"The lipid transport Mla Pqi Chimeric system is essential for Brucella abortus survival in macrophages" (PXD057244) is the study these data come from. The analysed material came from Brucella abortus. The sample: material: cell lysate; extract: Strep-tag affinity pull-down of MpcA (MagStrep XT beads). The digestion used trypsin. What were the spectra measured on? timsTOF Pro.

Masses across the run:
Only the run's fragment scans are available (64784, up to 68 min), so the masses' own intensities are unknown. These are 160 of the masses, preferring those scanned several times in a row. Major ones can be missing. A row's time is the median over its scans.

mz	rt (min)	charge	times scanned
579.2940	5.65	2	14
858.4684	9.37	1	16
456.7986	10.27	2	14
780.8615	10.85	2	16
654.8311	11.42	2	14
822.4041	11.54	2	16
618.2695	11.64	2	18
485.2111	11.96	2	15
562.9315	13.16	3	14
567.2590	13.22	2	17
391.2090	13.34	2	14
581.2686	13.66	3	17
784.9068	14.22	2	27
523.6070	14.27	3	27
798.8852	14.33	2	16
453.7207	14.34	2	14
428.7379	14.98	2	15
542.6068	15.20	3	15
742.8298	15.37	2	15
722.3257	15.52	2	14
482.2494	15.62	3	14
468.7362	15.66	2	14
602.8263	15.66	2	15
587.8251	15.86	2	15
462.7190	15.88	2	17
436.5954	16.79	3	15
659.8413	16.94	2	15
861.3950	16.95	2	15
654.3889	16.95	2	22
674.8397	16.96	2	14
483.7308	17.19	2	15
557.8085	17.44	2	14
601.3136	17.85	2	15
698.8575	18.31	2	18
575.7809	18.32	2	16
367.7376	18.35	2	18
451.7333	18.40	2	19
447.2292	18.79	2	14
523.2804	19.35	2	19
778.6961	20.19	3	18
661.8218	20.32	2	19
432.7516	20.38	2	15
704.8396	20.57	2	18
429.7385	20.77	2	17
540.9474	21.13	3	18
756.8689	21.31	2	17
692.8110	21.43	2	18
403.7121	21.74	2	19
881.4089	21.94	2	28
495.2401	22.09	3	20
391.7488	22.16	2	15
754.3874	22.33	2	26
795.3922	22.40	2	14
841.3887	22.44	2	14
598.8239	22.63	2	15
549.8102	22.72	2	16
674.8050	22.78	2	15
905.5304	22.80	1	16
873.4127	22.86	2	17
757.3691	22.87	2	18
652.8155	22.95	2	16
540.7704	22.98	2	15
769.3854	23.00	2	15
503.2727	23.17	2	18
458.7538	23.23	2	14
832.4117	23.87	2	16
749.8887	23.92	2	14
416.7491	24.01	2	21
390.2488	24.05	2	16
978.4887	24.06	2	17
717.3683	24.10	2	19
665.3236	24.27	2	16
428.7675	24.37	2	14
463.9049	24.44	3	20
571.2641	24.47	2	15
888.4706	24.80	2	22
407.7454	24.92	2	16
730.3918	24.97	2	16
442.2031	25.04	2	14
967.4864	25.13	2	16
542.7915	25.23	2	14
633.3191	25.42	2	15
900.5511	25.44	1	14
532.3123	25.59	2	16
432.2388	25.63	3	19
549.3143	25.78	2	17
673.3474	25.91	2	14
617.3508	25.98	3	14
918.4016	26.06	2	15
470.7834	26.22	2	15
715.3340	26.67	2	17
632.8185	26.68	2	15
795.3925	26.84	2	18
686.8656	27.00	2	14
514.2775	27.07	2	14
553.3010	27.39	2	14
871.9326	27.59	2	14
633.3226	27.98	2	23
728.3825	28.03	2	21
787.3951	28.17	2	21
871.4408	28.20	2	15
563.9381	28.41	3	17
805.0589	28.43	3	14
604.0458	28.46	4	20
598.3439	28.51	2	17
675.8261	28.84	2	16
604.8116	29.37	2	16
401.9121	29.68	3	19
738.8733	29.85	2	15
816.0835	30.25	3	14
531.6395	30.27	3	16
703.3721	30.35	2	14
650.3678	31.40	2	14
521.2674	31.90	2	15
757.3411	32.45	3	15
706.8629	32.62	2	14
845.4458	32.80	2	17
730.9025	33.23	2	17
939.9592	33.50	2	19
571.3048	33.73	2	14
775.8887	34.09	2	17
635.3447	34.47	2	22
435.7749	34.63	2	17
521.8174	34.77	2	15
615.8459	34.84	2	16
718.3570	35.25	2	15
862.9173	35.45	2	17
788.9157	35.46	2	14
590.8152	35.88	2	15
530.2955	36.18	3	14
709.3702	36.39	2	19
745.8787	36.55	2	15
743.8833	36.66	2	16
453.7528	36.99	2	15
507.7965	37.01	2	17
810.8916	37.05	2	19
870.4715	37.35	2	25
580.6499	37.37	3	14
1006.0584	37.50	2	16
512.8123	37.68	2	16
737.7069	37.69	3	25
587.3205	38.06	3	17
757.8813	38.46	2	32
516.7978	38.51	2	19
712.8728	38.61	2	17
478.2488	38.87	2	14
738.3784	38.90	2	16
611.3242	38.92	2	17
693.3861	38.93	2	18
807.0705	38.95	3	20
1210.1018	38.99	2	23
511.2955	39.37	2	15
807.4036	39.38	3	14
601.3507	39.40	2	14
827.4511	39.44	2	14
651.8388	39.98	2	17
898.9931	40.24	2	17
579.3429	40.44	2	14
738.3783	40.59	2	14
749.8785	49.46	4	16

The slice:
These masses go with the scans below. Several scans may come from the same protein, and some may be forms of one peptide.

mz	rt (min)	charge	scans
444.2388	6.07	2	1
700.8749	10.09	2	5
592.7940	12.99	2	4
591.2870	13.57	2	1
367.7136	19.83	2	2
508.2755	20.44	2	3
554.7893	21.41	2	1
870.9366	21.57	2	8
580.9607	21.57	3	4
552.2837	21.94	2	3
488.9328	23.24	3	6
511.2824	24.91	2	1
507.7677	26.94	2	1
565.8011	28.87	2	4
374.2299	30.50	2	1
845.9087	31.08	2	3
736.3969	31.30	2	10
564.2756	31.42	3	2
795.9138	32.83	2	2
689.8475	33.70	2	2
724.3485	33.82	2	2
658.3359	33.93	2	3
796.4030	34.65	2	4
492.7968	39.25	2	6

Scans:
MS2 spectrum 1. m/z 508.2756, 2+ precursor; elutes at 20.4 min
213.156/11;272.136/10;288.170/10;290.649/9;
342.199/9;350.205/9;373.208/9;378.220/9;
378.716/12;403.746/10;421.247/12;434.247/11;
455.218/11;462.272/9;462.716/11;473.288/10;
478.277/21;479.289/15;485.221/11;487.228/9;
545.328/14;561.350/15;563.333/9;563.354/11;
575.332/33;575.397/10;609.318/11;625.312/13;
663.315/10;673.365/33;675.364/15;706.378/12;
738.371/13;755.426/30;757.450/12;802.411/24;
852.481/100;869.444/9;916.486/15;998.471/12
Potential peptides:
  YPGHVALMK [99%]
Source protein: Saccharopine dehydrogenase family protein (BruAb2_0593, Q578C8)
Peak annotations:
y4: 462.272
y5 +V: 561.350
y7 +GH: 755.426
y7^2: 378.220
y8 +P: 852.481
b6: 625.312
b8 +LM: 869.444
internal PGHVAL: 575.332

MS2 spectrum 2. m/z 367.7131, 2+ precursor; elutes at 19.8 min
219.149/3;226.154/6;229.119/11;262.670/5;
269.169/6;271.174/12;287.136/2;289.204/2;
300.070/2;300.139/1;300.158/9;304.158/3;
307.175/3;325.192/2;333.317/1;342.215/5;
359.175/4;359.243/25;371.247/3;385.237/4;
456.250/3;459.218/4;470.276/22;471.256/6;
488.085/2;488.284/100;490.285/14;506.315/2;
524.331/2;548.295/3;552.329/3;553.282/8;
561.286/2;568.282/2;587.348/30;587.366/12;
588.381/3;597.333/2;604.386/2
Potential peptides: no confident match

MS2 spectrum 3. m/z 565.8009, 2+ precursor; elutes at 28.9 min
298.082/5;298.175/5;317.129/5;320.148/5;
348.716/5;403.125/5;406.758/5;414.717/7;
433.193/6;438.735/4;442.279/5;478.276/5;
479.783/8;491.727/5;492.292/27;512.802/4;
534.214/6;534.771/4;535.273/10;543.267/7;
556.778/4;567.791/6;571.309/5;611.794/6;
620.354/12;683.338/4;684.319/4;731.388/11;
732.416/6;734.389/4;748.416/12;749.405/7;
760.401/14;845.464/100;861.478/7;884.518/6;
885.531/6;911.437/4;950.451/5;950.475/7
Potential peptides:
  GDLPQQGFIR [99%]
Source protein: Saccharopine dehydrogenase family protein (BruAb2_0593, Q578C8)
Peak annotations:
y4: 492.292
y5 +Q: 620.354
y6 +Q: 748.416
y7 +P: 845.464
y8^2 +L: 479.783
y6-NH3: 731.388
y7-NH3^2: 414.717

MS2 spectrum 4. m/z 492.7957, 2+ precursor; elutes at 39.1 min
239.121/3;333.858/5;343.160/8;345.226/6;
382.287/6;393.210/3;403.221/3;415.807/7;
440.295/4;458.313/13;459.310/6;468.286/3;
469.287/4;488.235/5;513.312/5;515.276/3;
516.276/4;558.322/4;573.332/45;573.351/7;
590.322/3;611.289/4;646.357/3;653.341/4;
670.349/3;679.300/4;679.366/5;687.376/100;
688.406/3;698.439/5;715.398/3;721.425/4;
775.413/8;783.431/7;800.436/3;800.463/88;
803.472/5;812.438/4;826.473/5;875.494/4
Potential peptides:
  ALLNDLGLR [99%]
Source protein: Saccharopine dehydrogenase family protein (BruAb2_0593, Q578C8)
Peak annotations:
y3 +GLR: 345.226
y4 +L: 458.313
y5 +D: 573.332
y6 +N: 687.376
y7 +L: 800.463
y4-H2O: 440.295
y6-NH3: 670.349
y7-NH3: 783.431
b7-H2O: 679.366
internal LND: 343.160

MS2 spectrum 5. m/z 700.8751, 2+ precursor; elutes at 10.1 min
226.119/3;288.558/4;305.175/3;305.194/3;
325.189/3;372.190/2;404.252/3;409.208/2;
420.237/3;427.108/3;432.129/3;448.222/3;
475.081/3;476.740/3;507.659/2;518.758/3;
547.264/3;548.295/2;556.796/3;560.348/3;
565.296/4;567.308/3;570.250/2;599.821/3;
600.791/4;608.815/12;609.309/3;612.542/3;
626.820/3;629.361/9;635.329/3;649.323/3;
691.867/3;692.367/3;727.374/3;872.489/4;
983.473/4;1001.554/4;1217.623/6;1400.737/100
Potential peptides:
  LASEENKPQVASK [90%]
Source protein: Uncharacterized protein (BruAb1_0447, Q57EU1)
Peak annotations:
y4: 404.252
y6 +PQ: 629.361
y10^2: 565.296
y11^2 +S: 608.815
y12-H2O^2: 635.329
p-H2O^2: 691.867
p-NH3^2: 692.367
p: 1400.737

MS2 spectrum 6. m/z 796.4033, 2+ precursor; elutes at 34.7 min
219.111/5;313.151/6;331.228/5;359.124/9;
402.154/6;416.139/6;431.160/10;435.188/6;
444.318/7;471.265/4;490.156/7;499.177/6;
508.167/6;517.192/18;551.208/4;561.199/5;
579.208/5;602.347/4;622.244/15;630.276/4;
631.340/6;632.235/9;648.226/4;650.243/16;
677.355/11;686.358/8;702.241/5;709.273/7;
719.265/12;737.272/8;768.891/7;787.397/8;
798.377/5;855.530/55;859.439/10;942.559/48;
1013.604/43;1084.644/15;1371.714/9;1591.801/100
Potential peptides:
  GYN(deam)GDAASPTNVLLAK [85%]
Source protein: Malate synthase G (glcB, Q57BM8)
Peak annotations:
y4: 444.318
y8: 855.530
y9 +S: 942.559
y10 +A: 1013.604
y11 +A: 1084.644
y14 +N(deam)GD: 1371.714
y14^2: 686.358
b5: 508.167
b6 +A: 579.208
b7 +A: 650.243
b8 +S: 737.272
y14-H2O^2: 677.355
b5-H2O: 490.156
b6-H2O: 561.199
b7-H2O: 632.235
b8-H2O: 719.265
a6: 551.208
a7: 622.244
a8: 709.273
p-H2O^2: 787.397
p: 1591.801
internal PTN: 313.151

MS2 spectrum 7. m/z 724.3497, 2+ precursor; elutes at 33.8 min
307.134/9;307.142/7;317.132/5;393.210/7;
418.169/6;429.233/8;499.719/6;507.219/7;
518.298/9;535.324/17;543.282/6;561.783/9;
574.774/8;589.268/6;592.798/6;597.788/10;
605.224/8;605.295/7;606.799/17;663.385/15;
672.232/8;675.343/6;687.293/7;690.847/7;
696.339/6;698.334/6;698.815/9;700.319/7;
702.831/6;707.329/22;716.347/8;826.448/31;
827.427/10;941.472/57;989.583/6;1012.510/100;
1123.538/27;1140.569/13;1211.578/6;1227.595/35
Potential peptides:
  GYSQADYQQFLK [99%]
Source protein: Malate synthase G (glcB, Q57BM8)
Peak annotations:
y4: 535.324
y5 +Q: 663.385
y6 +Y: 826.448
y7 +D: 941.472
y8 +A: 1012.510
y9 +Q: 1140.569
y10 +S: 1227.595
b5: 507.219
y4-NH3: 518.298
y9-NH3: 1123.538
y9-H2O^2: 561.783
y10-H2O^2: 605.295
b4-H2O: 418.169
b6-NH3: 605.224

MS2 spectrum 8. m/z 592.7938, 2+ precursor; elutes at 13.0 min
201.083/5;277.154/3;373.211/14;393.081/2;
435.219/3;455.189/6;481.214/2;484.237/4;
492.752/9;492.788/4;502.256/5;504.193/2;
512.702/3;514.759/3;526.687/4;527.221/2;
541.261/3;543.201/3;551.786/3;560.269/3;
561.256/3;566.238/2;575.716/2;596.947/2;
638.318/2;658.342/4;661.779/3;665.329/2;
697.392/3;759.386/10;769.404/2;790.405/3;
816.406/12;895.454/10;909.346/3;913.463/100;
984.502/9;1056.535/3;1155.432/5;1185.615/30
Potential peptides:
  EAAPGTGVEPEK [99%]
Source protein: Malate synthase G (glcB, Q57BM8)
Peak annotations:
y3 +PEK: 373.211
y4 +E: 502.256
y6 +GV: 658.342
y7 +T: 759.386
y8 +G: 816.406
y9 +P: 913.463
y10 +A: 984.502
y10^2: 492.752
b2 +EA: 201.083
y4-H2O: 484.237
y9-H2O: 895.454
b8-H2O: 665.329
internal PGTGVE: 541.261

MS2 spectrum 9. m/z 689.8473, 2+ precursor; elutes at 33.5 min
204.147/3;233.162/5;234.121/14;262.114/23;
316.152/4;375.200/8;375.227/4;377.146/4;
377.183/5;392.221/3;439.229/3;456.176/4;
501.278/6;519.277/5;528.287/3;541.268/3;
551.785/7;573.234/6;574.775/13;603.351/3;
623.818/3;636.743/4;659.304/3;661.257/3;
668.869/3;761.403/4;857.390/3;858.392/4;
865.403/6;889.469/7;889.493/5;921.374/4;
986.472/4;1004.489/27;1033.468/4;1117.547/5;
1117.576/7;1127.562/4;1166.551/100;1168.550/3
Potential peptides:
  NFLDESAPLSTGK [90%]
Source protein: Malate synthase G (glcB, Q57BM8)
Peak annotations:
y4: 392.221
y9: 889.469
y10 +D: 1004.489
y11 +L: 1117.576
b2 +NF: 262.114
b3 +L: 375.200
y10-H2O: 986.472
y12-H2O^2: 623.818
a2: 234.121

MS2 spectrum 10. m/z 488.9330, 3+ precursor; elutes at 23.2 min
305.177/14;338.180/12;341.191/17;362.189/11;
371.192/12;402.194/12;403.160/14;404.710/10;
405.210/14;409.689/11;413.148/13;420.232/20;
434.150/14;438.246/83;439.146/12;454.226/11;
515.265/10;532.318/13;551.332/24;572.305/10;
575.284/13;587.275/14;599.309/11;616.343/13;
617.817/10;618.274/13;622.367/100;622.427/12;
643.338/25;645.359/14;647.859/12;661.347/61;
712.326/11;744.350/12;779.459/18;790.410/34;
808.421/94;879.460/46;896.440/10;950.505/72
Potential peptides: unassigned

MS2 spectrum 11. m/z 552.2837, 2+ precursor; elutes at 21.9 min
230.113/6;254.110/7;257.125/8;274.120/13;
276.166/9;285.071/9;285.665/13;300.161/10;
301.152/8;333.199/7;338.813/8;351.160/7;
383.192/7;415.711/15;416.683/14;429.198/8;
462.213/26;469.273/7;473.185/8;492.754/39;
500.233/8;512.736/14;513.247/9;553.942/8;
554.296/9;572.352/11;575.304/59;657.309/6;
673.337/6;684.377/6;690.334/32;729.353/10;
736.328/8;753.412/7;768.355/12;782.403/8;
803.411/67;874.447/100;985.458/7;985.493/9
Potential peptides:
  TQALDIEDAK [99%]
Source protein: Saccharopine dehydrogenase family protein (BruAb2_0593, Q578C8)
Peak annotations:
y4: 462.213
y5 +I: 575.304
y6 +D: 690.334
y7 +L: 803.411
y8 +A: 874.447
b2 +TQ: 230.113
b3 +A: 301.152
y9-NH3: 985.493
y9-H2O^2: 492.754
internal IEDA: 429.198
internal DIED: 473.185

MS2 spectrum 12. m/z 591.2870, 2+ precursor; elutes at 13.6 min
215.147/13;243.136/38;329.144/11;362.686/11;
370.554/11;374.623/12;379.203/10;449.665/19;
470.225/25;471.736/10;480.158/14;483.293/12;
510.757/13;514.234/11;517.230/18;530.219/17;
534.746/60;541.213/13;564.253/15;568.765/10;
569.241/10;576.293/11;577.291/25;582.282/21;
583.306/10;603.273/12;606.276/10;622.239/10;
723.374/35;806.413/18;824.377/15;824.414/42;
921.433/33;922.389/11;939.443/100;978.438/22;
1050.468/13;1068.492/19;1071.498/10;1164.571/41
Potential peptides:
  LEDTFEKN(deam)GK [95%]
Source protein: Malate synthase G (glcB, Q57BM8)
Peak annotations:
y5: 576.293
y6 +F: 723.374
y7 +T: 824.414
y8 +D: 939.443
y8^2: 470.225
y9 +E: 1068.492
y9^2: 534.746
b2 +LE: 243.136
b5 +DTF: 606.276
b8 +EKN(deam): 978.438
y7-H2O: 806.413
y8-H2O: 921.433
y9-H2O: 1050.468
p-H2O^2: 582.282

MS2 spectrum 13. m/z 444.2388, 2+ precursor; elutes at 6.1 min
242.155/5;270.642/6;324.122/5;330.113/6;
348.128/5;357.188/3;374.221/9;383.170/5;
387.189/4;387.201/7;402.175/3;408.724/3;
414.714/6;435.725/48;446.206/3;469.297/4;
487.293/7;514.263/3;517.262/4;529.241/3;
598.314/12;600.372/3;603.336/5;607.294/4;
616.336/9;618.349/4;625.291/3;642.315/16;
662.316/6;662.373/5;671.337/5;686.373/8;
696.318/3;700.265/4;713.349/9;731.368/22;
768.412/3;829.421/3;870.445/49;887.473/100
Potential peptides:
  RDELQAR [99%]
Source protein: Malate synthase G (glcB, Q57BM8)
Peak annotations:
y3 +QAR: 374.221
y4 +L: 487.293
y5 +E: 616.336
y6 +D: 731.368
b4: 514.263
b5 +Q: 642.315
b6 +A: 713.349
b6^2: 357.188
b3-H2O: 383.170
b5-NH3: 625.291
b6-NH3: 696.318
p-NH3^2: 435.725

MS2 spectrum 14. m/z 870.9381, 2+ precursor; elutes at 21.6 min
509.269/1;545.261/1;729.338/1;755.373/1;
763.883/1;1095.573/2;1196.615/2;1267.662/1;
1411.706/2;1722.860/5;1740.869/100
Potential peptides:
  LTDGSATTLKDESQFK [90%]
Source protein: Malate synthase G (glcB, Q57BM8)
Peak annotations:
y4: 509.269
y9: 1095.573
y10 +T: 1196.615
y11 +A: 1267.662
y13 +GS: 1411.706
y14^2 +D: 763.883
b6: 545.261
b8-H2O: 729.338
p: 1740.869

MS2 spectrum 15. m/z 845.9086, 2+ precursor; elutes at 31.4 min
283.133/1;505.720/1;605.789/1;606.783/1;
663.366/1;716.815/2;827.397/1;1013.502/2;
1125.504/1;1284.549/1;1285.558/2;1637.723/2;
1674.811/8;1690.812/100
Potential peptides:
  DKGYSQADYQQFLK [60%]
Source protein: Malate synthase G (glcB, Q57BM8), if the peptide is right
Peak annotations:
b11: 1284.549
y10-NH3^2: 605.789
b9-H2O^2: 505.720
p: 1690.812
b11 M+1: 1285.558

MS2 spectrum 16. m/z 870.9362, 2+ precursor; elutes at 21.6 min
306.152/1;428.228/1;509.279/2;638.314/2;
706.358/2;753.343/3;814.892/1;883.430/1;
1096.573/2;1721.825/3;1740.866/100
Potential peptides:
  LTDGSATTLKDESQFK [90%]
Source protein: Malate synthase G (glcB, Q57BM8)
Peak annotations:
y4: 509.279
y5 +E: 638.314
y6 +D: 753.343
y13^2: 706.358
p: 1740.866

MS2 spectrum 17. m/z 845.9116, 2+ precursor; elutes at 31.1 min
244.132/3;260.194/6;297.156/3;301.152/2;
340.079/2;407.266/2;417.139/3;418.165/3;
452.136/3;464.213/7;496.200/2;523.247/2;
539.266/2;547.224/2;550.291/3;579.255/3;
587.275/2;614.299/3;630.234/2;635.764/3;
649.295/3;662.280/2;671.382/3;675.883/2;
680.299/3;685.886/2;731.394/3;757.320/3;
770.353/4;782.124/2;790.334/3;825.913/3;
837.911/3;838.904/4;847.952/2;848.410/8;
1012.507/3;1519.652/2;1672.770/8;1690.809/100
Potential peptides:
  DKGYSQADYQQFLK [90%]
Source protein: Malate synthase G (glcB, Q57BM8)
Peak annotations:
y2 +LK: 260.194
y3 +F: 407.266
y8: 1012.507
y10^2 +SQ: 614.299
b2 +DK: 244.132
b3 +G: 301.152
b4 +Y: 464.213
b6-NH3: 662.280
p: 1690.809

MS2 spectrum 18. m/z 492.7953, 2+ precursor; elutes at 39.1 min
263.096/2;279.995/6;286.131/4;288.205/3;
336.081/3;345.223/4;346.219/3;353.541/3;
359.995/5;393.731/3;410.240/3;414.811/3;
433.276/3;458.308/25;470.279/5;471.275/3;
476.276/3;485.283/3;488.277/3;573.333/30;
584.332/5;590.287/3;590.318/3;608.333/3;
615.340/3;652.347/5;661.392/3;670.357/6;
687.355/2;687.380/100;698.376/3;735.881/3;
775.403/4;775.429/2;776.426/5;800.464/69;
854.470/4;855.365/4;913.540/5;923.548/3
Same precursor as scan 4 and at about the same time. Shared peaks include scan 4's y3, y4, y5, y6 and y7.
Potential peptides:
  ALLNDLGLR [99%]
Source protein: Saccharopine dehydrogenase family protein (BruAb2_0593, Q578C8)
Peak annotations:
y2 +LR: 288.205
y3 +G: 345.223
y4 +L: 458.308
y5 +D: 573.333
y6 +N: 687.380
y7 +L: 800.464
y8 +L: 913.540
y6-NH3: 670.357

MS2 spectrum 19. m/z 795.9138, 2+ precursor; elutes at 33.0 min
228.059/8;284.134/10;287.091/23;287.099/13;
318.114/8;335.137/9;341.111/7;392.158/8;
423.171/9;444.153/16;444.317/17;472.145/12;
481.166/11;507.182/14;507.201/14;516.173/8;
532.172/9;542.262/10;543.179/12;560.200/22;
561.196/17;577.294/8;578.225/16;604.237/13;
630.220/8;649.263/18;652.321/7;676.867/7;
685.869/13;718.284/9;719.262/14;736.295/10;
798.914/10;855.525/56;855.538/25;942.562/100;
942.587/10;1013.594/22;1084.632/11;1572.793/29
Relative to scan 6, the neutral mass is about 0.98 Da lighter. Shared peaks include that scan's y4, y8, y9, y10 and y11. Moved by the same mass, divided by the ion's charge: scan 6's b5 to 507.182, b6 to 578.225, b7 to 649.263, b8 to 736.295, y14^2 to 685.869.
Potential peptides:
  GYNGDAASPTNVLLAK [99%]
Source protein: Malate synthase G (glcB, Q57BM8)
Peak annotations:
y4: 444.317
y8: 855.525
y9 +S: 942.562
y10 +A: 1013.594
y11 +A: 1084.632
y14^2 +NGD: 685.869
b3 +GYN: 335.137
b4 +G: 392.158
b5 +D: 507.182
b6 +A: 578.225
b7 +A: 649.263
b8 +S: 736.295
y14-H2O^2: 676.867
b3-NH3: 318.114
b6-H2O: 560.200
b6-NH3: 561.196
b8-H2O: 718.284
b8-NH3: 719.262
internal NGD: 287.099

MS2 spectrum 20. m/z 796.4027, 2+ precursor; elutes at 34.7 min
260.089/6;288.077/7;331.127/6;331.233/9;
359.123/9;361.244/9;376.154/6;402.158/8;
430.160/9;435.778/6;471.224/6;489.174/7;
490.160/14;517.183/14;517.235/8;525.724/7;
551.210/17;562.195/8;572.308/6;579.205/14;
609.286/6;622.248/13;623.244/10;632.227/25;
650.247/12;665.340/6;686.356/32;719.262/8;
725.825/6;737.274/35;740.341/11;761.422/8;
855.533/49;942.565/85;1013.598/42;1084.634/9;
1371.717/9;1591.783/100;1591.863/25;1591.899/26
Same precursor as scan 6 and at about the same time. Shared peaks include scan 6's b7, b8, y8, y9, y10, y11, y14 and y14^2.
Potential peptides:
  GYN(deam)GDAASPTNVLLAK [85%]
Source protein: Malate synthase G (glcB, Q57BM8)
Peak annotations:
y3 +LAK: 331.233
y8: 855.533
y9 +S: 942.565
y10 +A: 1013.598
y11 +A: 1084.634
y14 +N(deam)GD: 1371.717
y14^2: 686.356
b6: 579.205
b7 +A: 650.247
b8 +S: 737.274
b5-H2O: 490.160
b7-H2O: 632.227
b8-H2O: 719.262
a6: 551.210
a7: 622.248
internal N(deam)GDA: 359.123

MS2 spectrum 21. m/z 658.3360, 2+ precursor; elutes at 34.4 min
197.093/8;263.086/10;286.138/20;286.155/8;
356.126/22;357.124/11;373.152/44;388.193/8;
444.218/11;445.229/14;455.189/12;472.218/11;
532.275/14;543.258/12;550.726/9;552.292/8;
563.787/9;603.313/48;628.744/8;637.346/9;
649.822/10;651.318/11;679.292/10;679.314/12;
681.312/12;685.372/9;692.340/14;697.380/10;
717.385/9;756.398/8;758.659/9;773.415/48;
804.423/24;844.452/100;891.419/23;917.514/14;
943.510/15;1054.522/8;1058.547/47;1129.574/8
Potential peptides:
  WADVAGLAVNDGK [99%]
Source protein: Malate synthase G (glcB, Q57BM8)
Peak annotations:
y5: 532.275
y6 +A: 603.313
y8 +GL: 773.415
y9 +A: 844.452
y10 +V: 943.510
y11 +D: 1058.547
y12 +A: 1129.574
b3 +WAD: 373.152
b4 +V: 472.218
b5 +A: 543.258
y8-NH3: 756.398
p-NH3^2: 649.822
internal ADV: 286.138

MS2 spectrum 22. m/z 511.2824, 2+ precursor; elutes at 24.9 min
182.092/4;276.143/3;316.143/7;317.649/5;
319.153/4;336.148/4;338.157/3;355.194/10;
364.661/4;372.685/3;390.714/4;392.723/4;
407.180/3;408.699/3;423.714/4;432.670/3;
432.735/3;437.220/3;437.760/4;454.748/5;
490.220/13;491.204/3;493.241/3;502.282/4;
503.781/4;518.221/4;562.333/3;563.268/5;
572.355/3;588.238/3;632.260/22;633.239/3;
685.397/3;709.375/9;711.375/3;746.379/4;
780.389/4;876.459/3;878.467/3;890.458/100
Potential peptides: not identified

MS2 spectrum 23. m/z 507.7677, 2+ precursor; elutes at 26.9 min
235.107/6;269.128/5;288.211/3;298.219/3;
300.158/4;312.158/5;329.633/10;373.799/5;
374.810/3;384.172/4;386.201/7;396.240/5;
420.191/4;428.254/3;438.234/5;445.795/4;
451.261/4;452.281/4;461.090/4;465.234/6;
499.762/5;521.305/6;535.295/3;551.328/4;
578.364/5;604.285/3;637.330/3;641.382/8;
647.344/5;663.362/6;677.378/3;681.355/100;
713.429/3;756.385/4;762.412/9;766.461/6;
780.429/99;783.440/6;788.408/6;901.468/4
Potential peptides:
  AYVETYLR [80%]
Source protein: Conserved hypothetical membrane protein (BruAb1_1047, Q57D88), if the peptide is right
Peak annotations:
y3 +YLR: 451.261
y5 +ET: 681.355
y6 +V: 780.429
b2 +AY: 235.107
y4-NH3: 535.295
y6-H2O: 762.412

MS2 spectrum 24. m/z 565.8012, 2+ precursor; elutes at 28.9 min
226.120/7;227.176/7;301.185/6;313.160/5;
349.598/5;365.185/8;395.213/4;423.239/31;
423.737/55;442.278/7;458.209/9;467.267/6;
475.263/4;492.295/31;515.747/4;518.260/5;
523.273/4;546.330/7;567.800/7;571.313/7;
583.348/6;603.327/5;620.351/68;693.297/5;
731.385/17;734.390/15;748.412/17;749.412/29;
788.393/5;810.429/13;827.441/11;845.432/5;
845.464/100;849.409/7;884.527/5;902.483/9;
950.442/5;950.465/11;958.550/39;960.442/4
The same precursor as scan 3 and at about the same time. Shared peaks include scan 3's y4, y5, y6 and y7.
Potential peptides:
  GDLPQQGFIR [99%]
Source protein: Saccharopine dehydrogenase family protein (BruAb2_0593, Q578C8)
Peak annotations:
y4: 492.295
y5 +Q: 620.351
y6 +Q: 748.412
y7 +P: 845.464
y7^2: 423.239
y8 +L: 958.550
y4-NH3: 475.263
y5-NH3: 603.327
y6-NH3: 731.385
b4-H2O: 365.185
internal PQ: 226.120
internal LPQQ: 467.267

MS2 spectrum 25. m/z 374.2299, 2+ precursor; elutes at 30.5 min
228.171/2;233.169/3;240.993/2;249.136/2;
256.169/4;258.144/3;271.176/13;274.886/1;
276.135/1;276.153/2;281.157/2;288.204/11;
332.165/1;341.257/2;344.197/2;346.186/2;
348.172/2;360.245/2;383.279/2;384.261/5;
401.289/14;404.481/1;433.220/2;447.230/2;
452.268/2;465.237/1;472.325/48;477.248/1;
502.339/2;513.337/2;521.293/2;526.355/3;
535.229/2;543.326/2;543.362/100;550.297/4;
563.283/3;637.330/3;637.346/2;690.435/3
Potential peptides:
  GFAAIIR [99%]
Source protein: Malate synthase G (glcB, Q57BM8)
Peak annotations:
y2 +IR: 288.204
y3 +I: 401.289
y4 +A: 472.325
y5 +A: 543.362
y6 +F: 690.435
b3 +GFA: 276.135
y2-NH3: 271.176
y3-H2O: 383.279
y3-NH3: 384.261

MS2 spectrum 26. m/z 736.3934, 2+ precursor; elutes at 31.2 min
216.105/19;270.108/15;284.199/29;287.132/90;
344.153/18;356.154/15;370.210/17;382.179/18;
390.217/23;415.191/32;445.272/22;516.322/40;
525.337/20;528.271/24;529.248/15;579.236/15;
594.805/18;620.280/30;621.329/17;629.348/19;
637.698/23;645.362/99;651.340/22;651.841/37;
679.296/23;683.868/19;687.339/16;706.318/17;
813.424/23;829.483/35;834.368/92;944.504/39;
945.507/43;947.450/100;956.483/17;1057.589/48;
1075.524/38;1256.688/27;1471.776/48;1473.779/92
Potential peptides:
  SQAQLDALEAGAAVK [99%]
Source protein: Saccharopine dehydrogenase family protein (BruAb2_0593, Q578C8)
Peak annotations:
y5: 445.272
y6 +A: 516.322
y7 +E: 645.362
y9 +AL: 829.483
y10 +D: 944.504
y11 +L: 1057.589
y13 +AQ: 1256.688
b3 +SQA: 287.132
b4 +Q: 415.191
b5 +L: 528.271
b9: 956.483
y14-H2O^2: 683.868
b3-NH3: 270.108
p: 1471.776
y10 M+1: 945.507
Probable second peptide in the scan: AVLLQLQSNDQSR/2 at m/z 736.40, with b3 284.199, b5 525.337, y7 834.368, y8 947.450

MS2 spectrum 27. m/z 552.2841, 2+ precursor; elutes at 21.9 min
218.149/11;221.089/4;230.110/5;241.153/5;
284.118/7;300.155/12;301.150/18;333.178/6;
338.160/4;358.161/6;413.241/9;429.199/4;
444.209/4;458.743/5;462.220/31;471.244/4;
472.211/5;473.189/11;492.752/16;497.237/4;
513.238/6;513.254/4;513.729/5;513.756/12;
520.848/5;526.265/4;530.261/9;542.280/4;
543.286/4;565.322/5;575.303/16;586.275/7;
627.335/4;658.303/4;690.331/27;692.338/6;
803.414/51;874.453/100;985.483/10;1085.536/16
Same precursor as scan 11 and at about the same time. Recurring here: that scan's b2, b3, y4, y5, y6, y7 and y8.
Potential peptides:
  TQALDIEDAK [99%]
Source protein: Saccharopine dehydrogenase family protein (BruAb2_0593, Q578C8)
Peak annotations:
y2 +AK: 218.149
y3 +D: 333.178
y4 +E: 462.220
y5 +I: 575.303
y6 +D: 690.331
y7 +L: 803.414
y8 +A: 874.453
b2 +TQ: 230.110
b3 +A: 301.150
y4-H2O: 444.209
y9-NH3: 985.483
y9-H2O^2: 492.752
internal ALD: 300.155
internal DIE: 358.161
internal ALDI: 413.241
internal IEDA: 429.199
internal LDIE: 471.244
internal DIED: 473.189

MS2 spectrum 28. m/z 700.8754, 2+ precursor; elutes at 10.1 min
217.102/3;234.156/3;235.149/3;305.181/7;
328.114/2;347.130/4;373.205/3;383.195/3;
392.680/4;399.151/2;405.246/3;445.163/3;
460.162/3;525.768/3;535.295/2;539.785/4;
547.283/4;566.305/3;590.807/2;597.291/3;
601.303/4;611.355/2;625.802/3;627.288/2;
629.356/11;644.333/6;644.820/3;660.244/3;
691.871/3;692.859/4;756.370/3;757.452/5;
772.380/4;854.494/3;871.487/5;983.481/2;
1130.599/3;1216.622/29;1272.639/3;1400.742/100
Potential peptides:
  LASEENKPQVASK [99%]
Source protein: Uncharacterized protein (BruAb1_0447, Q57EU1)
Peak annotations:
y3 +ASK: 305.181
y6 +PQV: 629.356
y7 +K: 757.452
y8 +N: 871.487
y11 +SEE: 1216.622
y12^2 +A: 644.333
b7: 772.380
y6-H2O: 611.355
b4-H2O: 383.195
b10-H2O^2: 539.785
p-H2O^2: 691.871
internal SEEN: 460.162

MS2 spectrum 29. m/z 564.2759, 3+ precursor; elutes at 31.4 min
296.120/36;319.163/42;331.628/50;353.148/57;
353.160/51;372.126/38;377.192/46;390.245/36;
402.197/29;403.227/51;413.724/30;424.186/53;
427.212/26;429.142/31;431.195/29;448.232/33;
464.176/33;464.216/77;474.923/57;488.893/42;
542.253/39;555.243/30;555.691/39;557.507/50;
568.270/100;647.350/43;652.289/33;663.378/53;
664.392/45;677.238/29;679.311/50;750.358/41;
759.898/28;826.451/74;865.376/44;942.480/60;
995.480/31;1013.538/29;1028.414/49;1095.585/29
Potential peptides:
  DKGYSQADYQQFLK [90%]
Source protein: Malate synthase G (glcB, Q57BM8)
Peak annotations:
y5: 663.378
y6 +Y: 826.451
y6^2: 413.724
b4: 464.216
b6 +SQ: 679.311
b8 +AD: 865.376
b9 +Y: 1028.414
y3-NH3: 390.245
y8-NH3: 995.480
b8-H2O^2: 424.186

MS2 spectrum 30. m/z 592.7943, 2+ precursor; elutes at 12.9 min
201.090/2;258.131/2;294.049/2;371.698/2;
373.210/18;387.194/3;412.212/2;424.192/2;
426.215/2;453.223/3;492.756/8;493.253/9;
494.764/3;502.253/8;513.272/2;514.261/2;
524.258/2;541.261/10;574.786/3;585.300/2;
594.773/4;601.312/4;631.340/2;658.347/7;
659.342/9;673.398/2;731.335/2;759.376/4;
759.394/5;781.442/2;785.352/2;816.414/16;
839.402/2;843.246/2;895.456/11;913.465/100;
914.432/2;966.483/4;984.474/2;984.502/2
The same precursor as scan 8 and at about the same time. The peaks in common include scan 8's y3, y4, y6, y7, y8, y9, y10 and y10^2.
Potential peptides:
  EAAPGTGVEPEK [99%]
Source protein: Malate synthase G (glcB, Q57BM8)
Peak annotations:
y3 +PEK: 373.210
y4 +E: 502.253
y6 +GV: 658.347
y7 +T: 759.394
y8 +G: 816.414
y9 +P: 913.465
y10 +A: 984.502
y10^2: 492.756
b2 +EA: 201.090
y9-H2O: 895.456
y10-H2O: 966.483
internal PGTGVE: 541.261
y10^2 M+1: 493.253

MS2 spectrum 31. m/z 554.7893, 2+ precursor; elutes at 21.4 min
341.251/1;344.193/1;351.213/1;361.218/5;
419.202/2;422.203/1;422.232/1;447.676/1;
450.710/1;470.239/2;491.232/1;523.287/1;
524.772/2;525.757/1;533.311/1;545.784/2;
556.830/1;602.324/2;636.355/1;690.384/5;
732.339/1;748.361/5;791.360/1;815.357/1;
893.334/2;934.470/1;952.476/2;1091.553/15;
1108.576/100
Potential peptides:
  RFDTLDSVR [90%]
Source protein: Saccharopine dehydrogenase family protein (BruAb2_0593, Q578C8)
Peak annotations:
y3 +SVR: 361.218
y6 +TLD: 690.384
y8 +FD: 952.476
b3 +RFD: 419.202
b6 +TLD: 748.361
b8 +SV: 934.470
y3-NH3: 344.193
p-H2O^2: 545.784
p: 1108.576

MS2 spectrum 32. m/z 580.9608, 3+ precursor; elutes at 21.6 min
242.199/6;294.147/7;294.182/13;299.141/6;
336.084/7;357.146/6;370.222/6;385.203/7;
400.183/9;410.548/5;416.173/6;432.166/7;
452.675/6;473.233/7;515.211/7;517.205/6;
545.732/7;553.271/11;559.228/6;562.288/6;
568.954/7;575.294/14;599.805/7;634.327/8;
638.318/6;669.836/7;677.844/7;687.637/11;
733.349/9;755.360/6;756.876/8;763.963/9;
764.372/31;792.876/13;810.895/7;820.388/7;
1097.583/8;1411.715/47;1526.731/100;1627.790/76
Potential peptides:
  LTDGSATTLKDESQFK [90%]
Source protein: Malate synthase G (glcB, Q57BM8)
Peak annotations:
y2 +FK: 294.182
y5 +ESQ: 638.318
y11^2: 634.327
y12^2 +S: 677.844
y13 +G: 1411.715
y14 +D: 1526.731
y15 +T: 1627.790
y14-NH3^2: 755.360
p-NH3^3: 575.294

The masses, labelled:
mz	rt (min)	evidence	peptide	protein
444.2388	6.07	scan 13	RDELQAR	glcB
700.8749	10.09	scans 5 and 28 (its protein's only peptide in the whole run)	LASEENKPQVASK	Uncharacterized protein (Q57EU1) (rests on one peptide)
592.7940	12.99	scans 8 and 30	EAAPGTGVEPEK	glcB
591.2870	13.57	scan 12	LEDTFEKN(deam)GK	glcB
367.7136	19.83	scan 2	unlabelled	-
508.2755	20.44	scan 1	YPGHVALMK	Saccharopine dehydrogenase family protein (Q578C8)
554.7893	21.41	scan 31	RFDTLDSVR	Saccharopine dehydrogenase family protein (Q578C8)
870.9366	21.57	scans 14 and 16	LTDGSATTLKDESQFK	glcB
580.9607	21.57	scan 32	LTDGSATTLKDESQFK	glcB
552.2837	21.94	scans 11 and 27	TQALDIEDAK	Saccharopine dehydrogenase family protein (Q578C8)
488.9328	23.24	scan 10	unlabelled	-
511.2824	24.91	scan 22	unlabelled	-
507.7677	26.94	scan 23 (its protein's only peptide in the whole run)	AYVETYLR (uncertain)	Conserved hypothetical membrane protein (Q57D88), if the peptide is right (rests on one peptide)
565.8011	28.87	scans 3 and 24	GDLPQQGFIR	Saccharopine dehydrogenase family protein (Q578C8)
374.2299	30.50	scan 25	GFAAIIR	glcB
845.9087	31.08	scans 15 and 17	DKGYSQADYQQFLK	glcB
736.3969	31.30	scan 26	SQAQLDALEAGAAVK	Saccharopine dehydrogenase family protein (Q578C8)
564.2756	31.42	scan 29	DKGYSQADYQQFLK	glcB
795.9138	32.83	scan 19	GYNGDAASPTNVLLAK	glcB
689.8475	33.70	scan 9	NFLDESAPLSTGK	glcB
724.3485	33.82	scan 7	GYSQADYQQFLK	glcB
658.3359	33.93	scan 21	WADVAGLAVNDGK	glcB
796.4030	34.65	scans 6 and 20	GYN(deam)GDAASPTNVLLAK	glcB
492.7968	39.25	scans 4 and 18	ALLNDLGLR	Saccharopine dehydrogenase family protein (Q578C8)

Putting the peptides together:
- Scans 1, 3, 4, 11, 18, 24, 26, 27 and 31: 6 peptides of Saccharopine dehydrogenase family protein (BruAb2_0593, Q578C8). These scans cover residues 34-58, 138-146, 236-253 and 329-338 of its 367 residues.
- Scans 6, 7, 8, 9, 12, 13, 14, 16, 17, 19, 20, 21, 25, 29, 30 and 32: 10 peptides of Malate synthase G (glcB, Q57BM8). These scans cover residues 28-39, 43-49, 62-68, 78-91, 179-204, 209-240 and 305-314 of its 728 residues. Scan 15 may belong here too.